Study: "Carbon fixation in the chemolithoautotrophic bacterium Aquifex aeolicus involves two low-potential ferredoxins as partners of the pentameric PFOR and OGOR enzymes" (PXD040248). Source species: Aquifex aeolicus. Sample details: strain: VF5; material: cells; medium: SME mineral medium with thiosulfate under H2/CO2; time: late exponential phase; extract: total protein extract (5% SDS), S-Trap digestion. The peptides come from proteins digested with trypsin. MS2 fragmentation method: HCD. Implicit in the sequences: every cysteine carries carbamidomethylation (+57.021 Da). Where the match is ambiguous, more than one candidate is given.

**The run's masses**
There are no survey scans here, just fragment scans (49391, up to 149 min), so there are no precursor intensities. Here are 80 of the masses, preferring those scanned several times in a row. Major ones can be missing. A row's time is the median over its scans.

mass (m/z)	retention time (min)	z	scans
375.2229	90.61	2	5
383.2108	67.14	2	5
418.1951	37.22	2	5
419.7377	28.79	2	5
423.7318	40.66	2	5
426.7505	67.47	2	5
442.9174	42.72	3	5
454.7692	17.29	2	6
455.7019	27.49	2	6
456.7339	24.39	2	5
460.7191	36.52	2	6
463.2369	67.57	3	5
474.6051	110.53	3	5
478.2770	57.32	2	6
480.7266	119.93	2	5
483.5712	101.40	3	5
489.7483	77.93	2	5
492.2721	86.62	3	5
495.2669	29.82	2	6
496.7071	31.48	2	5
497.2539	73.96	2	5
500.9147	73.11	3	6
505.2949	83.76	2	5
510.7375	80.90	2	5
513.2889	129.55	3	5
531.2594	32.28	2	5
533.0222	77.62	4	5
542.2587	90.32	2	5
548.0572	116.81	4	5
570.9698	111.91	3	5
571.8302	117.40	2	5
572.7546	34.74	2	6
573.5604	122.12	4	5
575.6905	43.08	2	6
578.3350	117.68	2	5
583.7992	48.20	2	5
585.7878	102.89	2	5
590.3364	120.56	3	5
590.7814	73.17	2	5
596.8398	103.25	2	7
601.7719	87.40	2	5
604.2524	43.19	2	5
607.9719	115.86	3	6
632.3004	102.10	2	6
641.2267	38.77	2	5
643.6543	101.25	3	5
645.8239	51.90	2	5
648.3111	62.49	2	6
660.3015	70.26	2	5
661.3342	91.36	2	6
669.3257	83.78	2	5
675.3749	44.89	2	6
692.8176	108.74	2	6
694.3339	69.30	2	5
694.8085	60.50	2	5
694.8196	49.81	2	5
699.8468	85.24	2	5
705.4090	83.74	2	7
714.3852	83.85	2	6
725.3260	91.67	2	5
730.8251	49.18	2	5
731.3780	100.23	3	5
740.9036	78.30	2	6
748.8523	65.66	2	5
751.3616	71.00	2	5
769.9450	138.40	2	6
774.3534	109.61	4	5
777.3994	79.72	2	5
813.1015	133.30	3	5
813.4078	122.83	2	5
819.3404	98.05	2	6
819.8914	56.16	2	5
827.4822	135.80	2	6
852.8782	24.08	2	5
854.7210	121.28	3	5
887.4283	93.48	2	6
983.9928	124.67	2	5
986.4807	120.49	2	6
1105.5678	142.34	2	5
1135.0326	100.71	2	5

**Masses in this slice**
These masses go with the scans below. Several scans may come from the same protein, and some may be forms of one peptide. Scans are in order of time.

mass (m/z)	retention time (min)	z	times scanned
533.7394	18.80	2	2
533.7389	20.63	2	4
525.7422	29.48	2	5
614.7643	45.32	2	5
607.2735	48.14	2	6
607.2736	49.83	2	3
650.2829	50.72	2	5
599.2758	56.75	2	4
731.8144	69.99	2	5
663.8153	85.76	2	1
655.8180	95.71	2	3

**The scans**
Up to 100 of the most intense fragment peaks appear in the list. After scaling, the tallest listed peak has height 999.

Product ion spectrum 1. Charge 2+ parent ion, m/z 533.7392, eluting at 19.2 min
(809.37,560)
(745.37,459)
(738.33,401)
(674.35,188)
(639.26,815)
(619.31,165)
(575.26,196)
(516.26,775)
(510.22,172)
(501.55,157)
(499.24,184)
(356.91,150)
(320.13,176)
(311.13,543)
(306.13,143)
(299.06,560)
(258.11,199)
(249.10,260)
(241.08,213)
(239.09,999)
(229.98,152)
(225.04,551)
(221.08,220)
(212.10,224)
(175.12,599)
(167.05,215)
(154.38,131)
Best candidate: EQAVEM[Oxidation]SEK
Match confidence: 99%
From: Small ribosomal subunit protein uS2 (rpsB, O67809)
Peak identities: 510.22 y4, 639.26 y5, 320.13 y5++, 738.33 y6, 809.37 y7, 258.11 b2, 575.26 y5-CH4SO, 745.37 y7-CH4SO, 241.08 b2-NH3, 311.13 b3-H2O

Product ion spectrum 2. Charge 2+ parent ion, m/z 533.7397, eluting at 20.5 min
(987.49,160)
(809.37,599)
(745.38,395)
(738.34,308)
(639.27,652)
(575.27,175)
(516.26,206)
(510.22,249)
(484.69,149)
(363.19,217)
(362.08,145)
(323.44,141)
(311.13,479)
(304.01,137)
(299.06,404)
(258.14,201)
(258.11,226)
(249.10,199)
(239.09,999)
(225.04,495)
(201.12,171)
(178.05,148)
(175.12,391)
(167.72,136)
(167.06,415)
The same precursor as scan 1. Shared peaks include that scan's b2, y4, y5, y6 and y7.
Best candidate: EQAVEM[Oxidation]SEK
Match confidence: 99%
From: Small ribosomal subunit protein uS2 (rpsB, O67809)
Peak identities: 363.19 y3, 510.22 y4, 639.27 y5, 738.34 y6, 809.37 y7, 258.11 b2, 258.14 y2-H2O, 575.27 y5-CH4SO, 745.38 y7-CH4SO, 311.13 b3-H2O

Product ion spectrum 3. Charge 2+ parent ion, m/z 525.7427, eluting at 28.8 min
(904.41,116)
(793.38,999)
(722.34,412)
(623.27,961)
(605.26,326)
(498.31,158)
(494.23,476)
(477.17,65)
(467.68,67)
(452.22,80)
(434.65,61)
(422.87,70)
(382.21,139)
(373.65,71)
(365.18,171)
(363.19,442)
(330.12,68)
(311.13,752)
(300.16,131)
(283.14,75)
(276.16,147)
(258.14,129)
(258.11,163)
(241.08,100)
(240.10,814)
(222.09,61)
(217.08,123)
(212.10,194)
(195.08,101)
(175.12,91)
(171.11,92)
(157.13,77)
Against scan 1, the neutral mass is about 15.99 Da lighter. Recurring here: scan 1's b2. Shifted by that mass: that scan's y4 to 494.23, y5 to 623.27, y6 to 722.34, y7 to 793.38.
Best candidate: EQAVEMSEK
Match confidence: 99%
From: Small ribosomal subunit protein uS2 (rpsB, O67809)
Peak identities: 276.16 y2, 363.19 y3, 494.23 y4, 623.27 y5, 722.34 y6, 793.38 y7, 258.11 b2, 258.14 y2-H2O, 605.26 y5-H2O, 904.41 y8-NH3, 452.22 y8-H2O++, 240.10 b2-H2O, 241.08 b2-NH3, 311.13 b3-H2O, 171.11 internal AV, 217.08 internal SE, 300.16 internal AVE

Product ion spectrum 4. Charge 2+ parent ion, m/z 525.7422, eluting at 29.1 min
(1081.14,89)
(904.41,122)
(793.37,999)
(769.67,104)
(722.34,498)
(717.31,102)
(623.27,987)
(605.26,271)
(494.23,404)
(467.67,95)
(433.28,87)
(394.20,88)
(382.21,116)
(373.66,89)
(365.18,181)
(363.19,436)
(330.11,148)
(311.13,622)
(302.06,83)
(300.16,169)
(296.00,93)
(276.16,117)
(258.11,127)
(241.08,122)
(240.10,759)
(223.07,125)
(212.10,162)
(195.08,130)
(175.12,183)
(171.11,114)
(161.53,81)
The same precursor as scan 3 and at about the same time. Shared peaks include that scan's b2, y2, y3, y4, y5, y6 and y7.
Best candidate: EQAVEMSEK
Match confidence: 99%
From: Small ribosomal subunit protein uS2 (rpsB, O67809)
Peak identities: 276.16 y2, 363.19 y3, 494.23 y4, 623.27 y5, 722.34 y6, 793.37 y7, 258.11 b2, 605.26 y5-H2O, 904.41 y8-NH3, 240.10 b2-H2O, 241.08 b2-NH3, 311.13 b3-H2O, 171.11 internal AV, 300.16 internal AVE

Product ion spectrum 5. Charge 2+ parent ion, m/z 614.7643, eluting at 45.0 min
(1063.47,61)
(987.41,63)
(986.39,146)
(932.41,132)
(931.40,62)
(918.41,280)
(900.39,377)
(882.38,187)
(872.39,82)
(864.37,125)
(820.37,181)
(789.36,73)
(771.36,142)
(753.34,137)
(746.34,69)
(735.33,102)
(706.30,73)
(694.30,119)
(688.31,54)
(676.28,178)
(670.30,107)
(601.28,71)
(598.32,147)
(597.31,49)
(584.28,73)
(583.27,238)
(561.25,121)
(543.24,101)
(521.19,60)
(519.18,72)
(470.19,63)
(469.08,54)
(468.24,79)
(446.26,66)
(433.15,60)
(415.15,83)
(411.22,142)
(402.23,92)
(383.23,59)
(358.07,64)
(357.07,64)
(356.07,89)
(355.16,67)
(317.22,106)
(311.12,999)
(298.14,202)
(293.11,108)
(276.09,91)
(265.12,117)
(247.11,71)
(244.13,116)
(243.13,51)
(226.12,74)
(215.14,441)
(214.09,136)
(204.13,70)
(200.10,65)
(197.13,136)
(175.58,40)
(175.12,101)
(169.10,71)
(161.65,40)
Best candidate: ELDKDSTEYE
Match confidence: 99%
From: Small ribosomal subunit protein uS2 (rpsB, O67809)
Peak identities: 311.12 y2, 986.39 y8, 243.13 b2, 601.28 b5, 688.31 b6, 789.36 b7, 918.41 b8, 293.11 y2-H2O, 468.24 b4-H2O, 583.27 b5-H2O, 670.30 b6-H2O, 771.36 b7-H2O, 900.39 b8-H2O, 215.14 a2, 244.13 internal DK, 433.15 internal DSTE

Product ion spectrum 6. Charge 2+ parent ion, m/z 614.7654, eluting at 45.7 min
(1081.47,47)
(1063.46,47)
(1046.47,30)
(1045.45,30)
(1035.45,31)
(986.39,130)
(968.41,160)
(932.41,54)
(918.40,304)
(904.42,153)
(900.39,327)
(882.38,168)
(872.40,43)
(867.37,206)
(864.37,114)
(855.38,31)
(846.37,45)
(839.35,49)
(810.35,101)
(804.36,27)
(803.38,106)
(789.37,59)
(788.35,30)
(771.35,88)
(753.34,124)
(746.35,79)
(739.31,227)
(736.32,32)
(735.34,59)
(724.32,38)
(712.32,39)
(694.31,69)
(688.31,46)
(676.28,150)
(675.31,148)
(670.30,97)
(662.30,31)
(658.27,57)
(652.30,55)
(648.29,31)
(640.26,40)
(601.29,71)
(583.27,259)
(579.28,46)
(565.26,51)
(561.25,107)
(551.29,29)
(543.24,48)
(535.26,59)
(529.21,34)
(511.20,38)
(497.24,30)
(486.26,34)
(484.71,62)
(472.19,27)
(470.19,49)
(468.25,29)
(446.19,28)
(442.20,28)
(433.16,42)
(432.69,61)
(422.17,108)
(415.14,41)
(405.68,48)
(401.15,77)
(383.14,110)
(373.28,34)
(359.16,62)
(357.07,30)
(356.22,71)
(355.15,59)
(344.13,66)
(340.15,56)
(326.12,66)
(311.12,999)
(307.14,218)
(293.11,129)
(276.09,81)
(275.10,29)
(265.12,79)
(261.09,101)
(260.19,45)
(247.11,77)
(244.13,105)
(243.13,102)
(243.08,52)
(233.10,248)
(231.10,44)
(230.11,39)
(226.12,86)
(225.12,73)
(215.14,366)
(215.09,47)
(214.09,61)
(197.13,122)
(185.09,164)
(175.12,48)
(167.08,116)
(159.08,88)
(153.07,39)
The same precursor as scan 5. Shared peaks include scan 5's b2, b5, b6, b7, b8, y2 and y8.
Best candidate: ELDKDSTEYE
Match confidence: 99%
From: Small ribosomal subunit protein uS2 (rpsB, O67809)
Peak identities: 311.12 y2, 986.39 y8, 243.13 b2, 486.26 b4, 601.29 b5, 688.31 b6, 789.37 b7, 918.40 b8, 1081.47 b9, 293.11 y2-H2O, 225.12 b2-H2O, 340.15 b3-H2O, 468.25 b4-H2O, 583.27 b5-H2O, 670.30 b6-H2O, 771.35 b7-H2O, 900.39 b8-H2O, 1063.46 b9-H2O, 215.14 a2, 359.16 internal DKD, 433.16 internal DSTE

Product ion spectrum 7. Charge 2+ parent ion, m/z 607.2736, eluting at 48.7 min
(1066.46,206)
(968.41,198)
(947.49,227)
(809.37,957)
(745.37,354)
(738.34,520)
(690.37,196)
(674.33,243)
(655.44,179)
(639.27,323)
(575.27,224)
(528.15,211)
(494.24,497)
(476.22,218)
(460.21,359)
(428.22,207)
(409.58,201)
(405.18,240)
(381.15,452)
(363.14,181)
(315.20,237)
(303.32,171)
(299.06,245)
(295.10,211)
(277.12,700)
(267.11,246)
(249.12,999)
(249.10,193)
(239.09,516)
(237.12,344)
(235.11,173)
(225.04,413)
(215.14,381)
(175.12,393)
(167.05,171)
Relative to scan 2, this peptide measures about 147.07 Da heavier. Recurring here: that scan's y5, y6 and y7. Shifted by that mass: scan 2's b2 to 405.18 (b3 here).
Best candidate: FEQAVEM[Oxidation]SEK
Match confidence: 99%
From: Small ribosomal subunit protein uS2 (rpsB, O67809)
Peak identities: 639.27 y5, 738.34 y6, 809.37 y7, 1066.46 y9, 277.12 b2, 405.18 b3, 476.22 b4, 575.27 b5, 674.33 y6-CH4SO, 745.37 y7-CH4SO, 460.21 y8-H2O++, 249.12 a2

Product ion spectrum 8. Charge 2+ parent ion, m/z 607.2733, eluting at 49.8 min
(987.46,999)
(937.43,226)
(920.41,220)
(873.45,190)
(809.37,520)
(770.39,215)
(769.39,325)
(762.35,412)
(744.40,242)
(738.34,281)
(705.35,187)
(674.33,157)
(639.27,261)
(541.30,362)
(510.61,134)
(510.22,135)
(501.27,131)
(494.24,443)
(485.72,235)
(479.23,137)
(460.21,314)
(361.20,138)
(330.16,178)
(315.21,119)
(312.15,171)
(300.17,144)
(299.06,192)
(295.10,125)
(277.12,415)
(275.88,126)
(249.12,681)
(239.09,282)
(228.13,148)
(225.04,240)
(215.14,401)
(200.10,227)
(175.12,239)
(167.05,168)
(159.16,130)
Same precursor as scan 7. Recurring here: scan 7's b2, y5, y6 and y7.
Best candidate: FEQAVEM[Oxidation]SEK
Match confidence: 99%
From: Small ribosomal subunit protein uS2 (rpsB, O67809)
Peak identities: 510.22 y4, 639.27 y5, 738.34 y6, 809.37 y7, 937.43 y8, 277.12 b2, 920.41 y8-NH3, 460.21 y8-H2O++, 249.12 a2

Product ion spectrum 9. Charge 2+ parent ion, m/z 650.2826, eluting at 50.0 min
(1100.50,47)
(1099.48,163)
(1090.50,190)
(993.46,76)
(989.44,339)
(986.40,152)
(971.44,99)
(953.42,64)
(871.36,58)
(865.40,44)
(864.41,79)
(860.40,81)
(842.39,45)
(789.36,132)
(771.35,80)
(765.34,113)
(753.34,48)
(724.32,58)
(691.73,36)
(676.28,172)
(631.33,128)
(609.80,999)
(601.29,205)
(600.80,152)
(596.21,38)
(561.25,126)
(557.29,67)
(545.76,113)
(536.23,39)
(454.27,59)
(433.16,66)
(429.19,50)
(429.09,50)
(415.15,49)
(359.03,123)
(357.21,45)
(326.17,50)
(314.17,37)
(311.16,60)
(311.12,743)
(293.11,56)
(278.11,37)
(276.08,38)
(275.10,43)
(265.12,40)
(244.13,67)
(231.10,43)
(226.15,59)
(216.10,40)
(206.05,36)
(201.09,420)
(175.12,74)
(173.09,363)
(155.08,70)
Compared with scan 6, the neutral mass is about 71.03 Da heavier. Recurring here: that scan's y2 and y8. Moved by the same mass: scan 6's b2 to 314.17 (b3 here), b4 to 557.29 (b5 here), b7 to 860.40 (b8 here), b8 to 989.44 (b9 here).
Best candidate: AELDKDSTEYE
Match confidence: 99%
From: Small ribosomal subunit protein uS2 (rpsB, O67809)
Peak identities: 311.12 y2, 871.36 y7, 986.40 y8, 1099.48 y9, 201.09 b2, 314.17 b3, 429.19 b4, 557.29 b5, 860.40 b8, 989.44 b9, 293.11 y2-H2O, 842.39 b8-H2O, 971.44 b9-H2O, 173.09 a2, 231.10 internal TE, 244.13 internal DK, 357.21 internal LDK, 433.16 internal DSTE

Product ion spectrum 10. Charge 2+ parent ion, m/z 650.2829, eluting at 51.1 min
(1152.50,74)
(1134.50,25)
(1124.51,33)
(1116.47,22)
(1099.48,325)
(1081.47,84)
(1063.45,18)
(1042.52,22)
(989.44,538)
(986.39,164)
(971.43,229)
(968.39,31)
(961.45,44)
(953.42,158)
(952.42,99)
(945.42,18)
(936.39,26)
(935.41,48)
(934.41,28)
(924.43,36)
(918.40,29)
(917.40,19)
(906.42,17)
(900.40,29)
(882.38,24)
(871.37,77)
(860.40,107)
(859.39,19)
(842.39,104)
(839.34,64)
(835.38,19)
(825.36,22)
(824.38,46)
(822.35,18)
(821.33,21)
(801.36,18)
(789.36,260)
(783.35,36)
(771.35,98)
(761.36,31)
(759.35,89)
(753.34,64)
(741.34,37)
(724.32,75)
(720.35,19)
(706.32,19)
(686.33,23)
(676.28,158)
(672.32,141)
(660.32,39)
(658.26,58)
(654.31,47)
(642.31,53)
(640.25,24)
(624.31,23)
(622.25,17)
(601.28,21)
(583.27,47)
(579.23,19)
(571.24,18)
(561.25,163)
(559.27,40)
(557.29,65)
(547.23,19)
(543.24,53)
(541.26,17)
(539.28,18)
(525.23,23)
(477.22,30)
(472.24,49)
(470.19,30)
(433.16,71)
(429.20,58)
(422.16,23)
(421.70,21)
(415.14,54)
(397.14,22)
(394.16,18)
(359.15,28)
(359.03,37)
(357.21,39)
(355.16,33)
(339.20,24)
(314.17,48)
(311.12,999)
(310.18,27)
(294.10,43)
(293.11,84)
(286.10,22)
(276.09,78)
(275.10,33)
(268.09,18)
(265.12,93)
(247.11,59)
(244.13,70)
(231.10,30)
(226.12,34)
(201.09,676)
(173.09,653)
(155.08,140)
The same precursor as scan 9. The peaks in common include that scan's b4, b5, b8, b9, y2, y7, y8 and y9.
Best candidate: AELDKDSTEYE
Match confidence: 99%
From: Small ribosomal subunit protein uS2 (rpsB, O67809)
Peak identities: 311.12 y2, 871.37 y7, 986.39 y8, 1099.48 y9, 201.09 b2, 314.17 b3, 429.20 b4, 557.29 b5, 672.32 b6, 759.35 b7, 860.40 b8, 989.44 b9, 1152.50 b10, 293.11 y2-H2O, 422.16 y3-H2O, 968.39 y8-H2O, 1081.47 y9-H2O, 539.28 b5-H2O, 654.31 b6-H2O, 741.34 b7-H2O, 842.39 b8-H2O, 421.70 b8-H2O++, 971.43 b9-H2O, 1134.50 b10-H2O, 173.09 a2, 961.45 a9, 1124.51 a10, 231.10 internal TE, 244.13 internal DK, 357.21 internal LDK, 359.15 internal DKD, 394.16 internal TEY, 433.16 internal DSTE, 472.24 internal LDKD

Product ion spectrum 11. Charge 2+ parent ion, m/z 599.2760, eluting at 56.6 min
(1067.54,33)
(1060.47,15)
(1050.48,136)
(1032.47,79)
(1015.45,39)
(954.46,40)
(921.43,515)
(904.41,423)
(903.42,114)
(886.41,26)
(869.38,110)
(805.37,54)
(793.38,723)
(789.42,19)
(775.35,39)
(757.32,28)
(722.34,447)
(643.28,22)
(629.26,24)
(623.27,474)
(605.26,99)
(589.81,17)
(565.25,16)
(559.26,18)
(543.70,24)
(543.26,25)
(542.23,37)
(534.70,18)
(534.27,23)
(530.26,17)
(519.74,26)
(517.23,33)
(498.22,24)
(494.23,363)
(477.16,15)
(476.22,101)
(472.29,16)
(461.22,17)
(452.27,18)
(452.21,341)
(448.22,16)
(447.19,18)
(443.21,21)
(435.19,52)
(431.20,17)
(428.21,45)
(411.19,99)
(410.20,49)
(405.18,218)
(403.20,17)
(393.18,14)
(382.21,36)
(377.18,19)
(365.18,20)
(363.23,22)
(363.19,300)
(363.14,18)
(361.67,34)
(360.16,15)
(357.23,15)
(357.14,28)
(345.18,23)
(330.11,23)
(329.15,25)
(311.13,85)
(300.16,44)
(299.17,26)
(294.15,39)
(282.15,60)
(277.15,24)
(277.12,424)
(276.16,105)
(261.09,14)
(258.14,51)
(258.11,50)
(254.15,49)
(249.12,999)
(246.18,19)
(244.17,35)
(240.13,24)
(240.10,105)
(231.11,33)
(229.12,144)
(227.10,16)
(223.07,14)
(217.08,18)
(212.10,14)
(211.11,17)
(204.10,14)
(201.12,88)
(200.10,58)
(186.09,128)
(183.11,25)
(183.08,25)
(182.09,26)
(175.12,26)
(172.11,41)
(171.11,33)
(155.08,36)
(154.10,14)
Against scan 8, this peptide measures about 15.99 Da lighter. Shared peaks include that scan's b2. Moved by the same mass: scan 8's y4 to 494.23, y5 to 623.27, y6 to 722.34, y7 to 793.38, y8 to 921.43.
Best candidate: FEQAVEMSEK
Match confidence: 99%
From: Small ribosomal subunit protein uS2 (rpsB, O67809)
Peak identities: 276.16 y2, 363.19 y3, 494.23 y4, 623.27 y5, 722.34 y6, 361.67 y6++, 793.38 y7, 921.43 y8, 461.22 y8++, 1050.48 y9, 277.12 b2, 405.18 b3, 476.22 b4, 258.14 y2-H2O, 345.18 y3-H2O, 605.26 y5-H2O, 903.42 y8-H2O, 904.41 y8-NH3, 452.21 y8-H2O++, 1032.47 y9-H2O, 517.23 y9-NH3++, 249.12 a2, 377.18 a3, 448.22 a4, 171.11 internal AV, 172.11 internal QA-CO, 200.10 internal QA, 201.12 internal VE-CO, 211.11 internal VE-H2O, 217.08 internal SE, 229.12 internal VE, 240.10 internal EQ-H2O, 258.11 internal EQ, 261.09 internal EM, 282.15 internal AVE-H2O, 299.17 internal QAV, 300.16 internal AVE, 311.13 internal EQA-H2O, 329.15 internal EQA, 360.16 internal VEM, 428.21 internal EQAV, 447.19 internal VEMS, 477.16 internal EMSE

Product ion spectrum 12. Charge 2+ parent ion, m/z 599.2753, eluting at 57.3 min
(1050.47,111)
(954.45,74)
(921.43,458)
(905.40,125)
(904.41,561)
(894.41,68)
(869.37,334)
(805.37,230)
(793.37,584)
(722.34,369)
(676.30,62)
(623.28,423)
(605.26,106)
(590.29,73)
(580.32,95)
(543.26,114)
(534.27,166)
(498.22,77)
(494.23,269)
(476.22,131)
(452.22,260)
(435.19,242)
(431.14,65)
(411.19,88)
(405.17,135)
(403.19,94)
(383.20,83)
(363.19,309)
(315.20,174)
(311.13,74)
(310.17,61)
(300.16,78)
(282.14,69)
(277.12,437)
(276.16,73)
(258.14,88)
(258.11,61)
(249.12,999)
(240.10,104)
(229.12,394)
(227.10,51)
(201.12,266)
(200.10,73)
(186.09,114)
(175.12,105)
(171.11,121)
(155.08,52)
The same precursor as scan 11. The peaks in common include that scan's y2, y3, y4, y5, y6, y7, y8 and y9.
Best candidate: FEQAVEMSEK
Match confidence: 99%
From: Small ribosomal subunit protein uS2 (rpsB, O67809)
Peak identities: 276.16 y2, 363.19 y3, 494.23 y4, 623.28 y5, 722.34 y6, 793.37 y7, 921.43 y8, 1050.47 y9, 277.12 b2, 405.17 b3, 476.22 b4, 258.14 y2-H2O, 605.26 y5-H2O, 904.41 y8-NH3, 452.22 y8-H2O++, 249.12 a2, 171.11 internal AV, 200.10 internal QA, 201.12 internal VE-CO, 229.12 internal VE, 240.10 internal EQ-H2O, 258.11 internal EQ, 282.14 internal AVE-H2O, 300.16 internal AVE

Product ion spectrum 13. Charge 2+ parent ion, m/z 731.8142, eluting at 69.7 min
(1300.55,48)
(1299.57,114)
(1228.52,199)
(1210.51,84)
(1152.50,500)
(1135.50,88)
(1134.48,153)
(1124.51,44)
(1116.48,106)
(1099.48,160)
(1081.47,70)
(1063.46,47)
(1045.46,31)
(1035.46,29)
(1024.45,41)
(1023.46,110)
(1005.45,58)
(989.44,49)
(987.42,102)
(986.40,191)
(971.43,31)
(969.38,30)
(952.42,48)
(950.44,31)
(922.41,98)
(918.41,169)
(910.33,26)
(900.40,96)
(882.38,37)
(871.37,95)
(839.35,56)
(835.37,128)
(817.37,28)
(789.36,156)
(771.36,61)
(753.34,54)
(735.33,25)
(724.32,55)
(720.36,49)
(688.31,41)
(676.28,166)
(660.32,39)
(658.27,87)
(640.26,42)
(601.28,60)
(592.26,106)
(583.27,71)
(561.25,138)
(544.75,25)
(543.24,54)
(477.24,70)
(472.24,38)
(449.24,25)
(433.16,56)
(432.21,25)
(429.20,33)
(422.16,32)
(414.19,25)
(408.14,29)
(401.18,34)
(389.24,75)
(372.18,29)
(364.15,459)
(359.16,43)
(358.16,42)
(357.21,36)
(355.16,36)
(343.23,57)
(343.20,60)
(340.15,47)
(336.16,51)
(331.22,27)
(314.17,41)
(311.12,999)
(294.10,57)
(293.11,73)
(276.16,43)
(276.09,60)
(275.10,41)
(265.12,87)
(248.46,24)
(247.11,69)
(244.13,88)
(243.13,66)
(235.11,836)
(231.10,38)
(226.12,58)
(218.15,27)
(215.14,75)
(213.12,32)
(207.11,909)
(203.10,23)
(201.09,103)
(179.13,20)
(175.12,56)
Against scan 10, this peptide measures about 163.06 Da heavier. Shared peaks include scan 10's y2, y7, y8 and y9. Moved by the same mass: that scan's b2 to 364.15 (b3 here), b3 to 477.24 (b4 here), b4 to 592.26 (b5 here), b5 to 720.36 (b6 here), b6 to 835.37 (b7 here).
Best candidate: YAELDKDSTEYE
Match confidence: 99%
From: Small ribosomal subunit protein uS2 (rpsB, O67809)
Peak identities: 311.12 y2, 871.37 y7, 986.40 y8, 1099.48 y9, 1228.52 y10, 1299.57 y11, 235.11 b2, 364.15 b3, 477.24 b4, 592.26 b5, 720.36 b6, 835.37 b7, 922.41 b8, 1023.46 b9, 1152.50 b10, 293.11 y2-H2O, 422.16 y3-H2O, 1081.47 y9-H2O, 1210.51 y10-H2O, 817.37 b7-H2O, 1005.45 b9-H2O, 1134.48 b10-H2O, 207.11 a2, 336.16 a3, 449.24 a4, 1124.51 a10, 201.09 internal AE, 203.10 internal TE-CO, 215.14 internal EL-CO, 231.10 internal TE, 243.13 internal EL, 244.13 internal DK, 314.17 internal AEL, 340.15 internal ELD-H2O, 357.21 internal LDK, 358.16 internal ELD, 359.16 internal DKD, 429.20 internal AELD, 433.16 internal DSTE, 472.24 internal LDKD

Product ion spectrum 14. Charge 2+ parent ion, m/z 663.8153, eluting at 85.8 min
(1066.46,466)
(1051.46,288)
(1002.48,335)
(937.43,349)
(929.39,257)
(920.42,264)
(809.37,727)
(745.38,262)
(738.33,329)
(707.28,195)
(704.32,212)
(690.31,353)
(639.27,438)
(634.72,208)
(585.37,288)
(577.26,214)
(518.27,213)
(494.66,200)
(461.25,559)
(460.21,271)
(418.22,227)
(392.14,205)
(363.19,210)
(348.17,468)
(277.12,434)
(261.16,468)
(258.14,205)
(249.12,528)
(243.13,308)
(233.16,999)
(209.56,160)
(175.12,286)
Compared with scan 7, the neutral mass is about 113.08 Da heavier. The peaks in common include that scan's y5, y6, y7 and y9. Shifted by that mass: scan 7's b3 to 518.27 (b4 here).
Best candidate: LFEQAVEM[Oxidation]SEK
Match confidence: 99%
From: Small ribosomal subunit protein uS2 (rpsB, O67809)
Peak identities: 363.19 y3, 639.27 y5, 738.33 y6, 809.37 y7, 937.43 y8, 1066.46 y9, 261.16 b2, 518.27 b4, 1051.46 b9, 258.14 y2-H2O, 460.21 y8-H2O++, 1002.48 y9-CH4SO, 233.16 a2, 249.12 internal FE-CO, 277.12 internal FE

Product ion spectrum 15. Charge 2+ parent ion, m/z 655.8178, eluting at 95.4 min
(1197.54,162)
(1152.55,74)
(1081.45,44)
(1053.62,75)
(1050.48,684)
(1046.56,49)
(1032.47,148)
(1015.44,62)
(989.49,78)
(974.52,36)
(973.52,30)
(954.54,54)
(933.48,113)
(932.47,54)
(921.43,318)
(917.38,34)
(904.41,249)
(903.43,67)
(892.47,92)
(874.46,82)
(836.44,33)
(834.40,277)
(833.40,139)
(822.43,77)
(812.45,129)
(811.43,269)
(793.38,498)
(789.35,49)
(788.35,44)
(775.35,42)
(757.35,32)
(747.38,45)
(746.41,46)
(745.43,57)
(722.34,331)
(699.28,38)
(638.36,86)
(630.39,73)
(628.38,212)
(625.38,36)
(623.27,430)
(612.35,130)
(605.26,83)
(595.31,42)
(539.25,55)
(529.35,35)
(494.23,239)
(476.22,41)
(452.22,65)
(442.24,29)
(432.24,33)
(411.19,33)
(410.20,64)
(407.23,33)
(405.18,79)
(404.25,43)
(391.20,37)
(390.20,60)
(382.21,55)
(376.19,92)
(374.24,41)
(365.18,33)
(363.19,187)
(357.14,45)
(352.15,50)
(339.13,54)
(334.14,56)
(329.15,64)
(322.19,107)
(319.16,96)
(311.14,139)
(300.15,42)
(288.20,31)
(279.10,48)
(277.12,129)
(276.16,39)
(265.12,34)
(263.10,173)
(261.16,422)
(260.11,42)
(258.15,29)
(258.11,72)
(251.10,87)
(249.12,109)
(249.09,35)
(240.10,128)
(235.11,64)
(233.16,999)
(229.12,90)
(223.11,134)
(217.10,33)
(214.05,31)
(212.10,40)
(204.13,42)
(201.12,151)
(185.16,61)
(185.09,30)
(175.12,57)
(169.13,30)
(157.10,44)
Compared with scan 14, this peptide measures about 15.99 Da lighter. Recurring here: scan 14's b2 and y3. Shifted by that mass: scan 14's y5 to 623.27, y6 to 722.34, y7 to 793.38, y8 to 921.43, y9 to 1050.48.
Best candidate: LFEQAVEMSEK
Match confidence: 99%
From: Small ribosomal subunit protein uS2 (rpsB, O67809)
Peak identities: 276.16 y2, 363.19 y3, 494.23 y4, 623.27 y5, 722.34 y6, 793.38 y7, 921.43 y8, 1050.48 y9, 1197.54 y10, 261.16 b2, 390.20 b3, 258.15 y2-H2O, 476.22 y4-H2O, 605.26 y5-H2O, 903.43 y8-H2O, 904.41 y8-NH3, 452.22 y8-H2O++, 1032.47 y9-H2O, 233.16 a2, 201.12 internal VE-CO, 229.12 internal VE, 240.10 internal EQ-H2O, 249.12 internal FE-CO, 258.11 internal EQ, 277.12 internal FE, 300.15 internal AVE, 311.14 internal EQA-H2O, 329.15 internal EQA, 405.18 internal FEQ

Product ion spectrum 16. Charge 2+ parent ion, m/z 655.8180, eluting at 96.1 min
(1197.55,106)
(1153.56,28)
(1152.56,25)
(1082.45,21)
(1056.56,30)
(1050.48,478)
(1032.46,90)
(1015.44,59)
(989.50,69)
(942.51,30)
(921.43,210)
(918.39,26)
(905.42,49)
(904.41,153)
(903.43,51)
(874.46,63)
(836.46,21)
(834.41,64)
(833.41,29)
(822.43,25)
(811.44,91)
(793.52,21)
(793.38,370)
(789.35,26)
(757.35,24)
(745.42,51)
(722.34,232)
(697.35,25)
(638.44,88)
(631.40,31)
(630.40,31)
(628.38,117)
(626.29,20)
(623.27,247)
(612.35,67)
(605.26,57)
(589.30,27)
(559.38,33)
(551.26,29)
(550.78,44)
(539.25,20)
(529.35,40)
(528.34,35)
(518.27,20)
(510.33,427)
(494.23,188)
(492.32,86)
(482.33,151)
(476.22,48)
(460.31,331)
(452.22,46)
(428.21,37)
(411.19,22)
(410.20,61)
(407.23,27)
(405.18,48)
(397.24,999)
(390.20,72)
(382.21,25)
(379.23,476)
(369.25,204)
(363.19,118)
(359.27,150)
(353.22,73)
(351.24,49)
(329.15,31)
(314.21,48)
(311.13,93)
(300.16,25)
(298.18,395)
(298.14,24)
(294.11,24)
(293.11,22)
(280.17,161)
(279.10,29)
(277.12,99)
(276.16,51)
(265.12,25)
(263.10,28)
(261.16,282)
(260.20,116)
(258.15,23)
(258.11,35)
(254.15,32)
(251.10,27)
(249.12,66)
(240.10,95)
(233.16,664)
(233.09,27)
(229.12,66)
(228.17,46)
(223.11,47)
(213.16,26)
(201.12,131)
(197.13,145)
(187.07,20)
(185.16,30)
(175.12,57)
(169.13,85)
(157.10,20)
The same precursor as scan 15. Shared peaks include scan 15's y3, y4, y5, y6, y7, y8, y9 and y10.
Best candidate: LFEQAVEMSEK
Match confidence: 99%
From: Small ribosomal subunit protein uS2 (rpsB, O67809)
Peak identities: 276.16 y2, 363.19 y3, 494.23 y4, 623.27 y5, 722.34 y6, 793.38 y7, 921.43 y8, 1050.48 y9, 1197.55 y10, 261.16 b2, 390.20 b3, 518.27 b4, 589.30 b5, 258.15 y2-H2O, 476.22 y4-H2O, 605.26 y5-H2O, 903.43 y8-H2O, 904.41 y8-NH3, 452.22 y8-H2O++, 1032.46 y9-H2O, 233.16 a2, 300.16 internal AVE, 311.13 internal EQA-H2O, 329.15 internal EQA, 405.18 internal FEQ, 428.21 internal EQAV

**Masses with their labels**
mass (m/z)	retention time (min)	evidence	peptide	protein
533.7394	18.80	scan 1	EQAVEM[Oxidation]SEK	rpsB
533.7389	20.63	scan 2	EQAVEM[Oxidation]SEK	rpsB
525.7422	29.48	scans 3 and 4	EQAVEMSEK	rpsB
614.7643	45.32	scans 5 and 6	ELDKDSTEYE	rpsB
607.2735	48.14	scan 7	FEQAVEM[Oxidation]SEK	rpsB
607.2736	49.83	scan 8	FEQAVEM[Oxidation]SEK	rpsB
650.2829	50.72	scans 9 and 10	AELDKDSTEYE	rpsB
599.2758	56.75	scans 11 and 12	FEQAVEMSEK	rpsB
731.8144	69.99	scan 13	YAELDKDSTEYE	rpsB
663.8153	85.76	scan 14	LFEQAVEM[Oxidation]SEK	rpsB
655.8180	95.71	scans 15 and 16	LFEQAVEMSEK	rpsB

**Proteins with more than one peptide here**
- Scans 1, 2, 3, 4, 5, 6, 7, 8, 9, 10, 11, 12, 13, 14, 15 and 16: 6 peptides of Small ribosomal subunit protein uS2 (rpsB, O67809). These scans cover residues 252-274 of its 274 residues.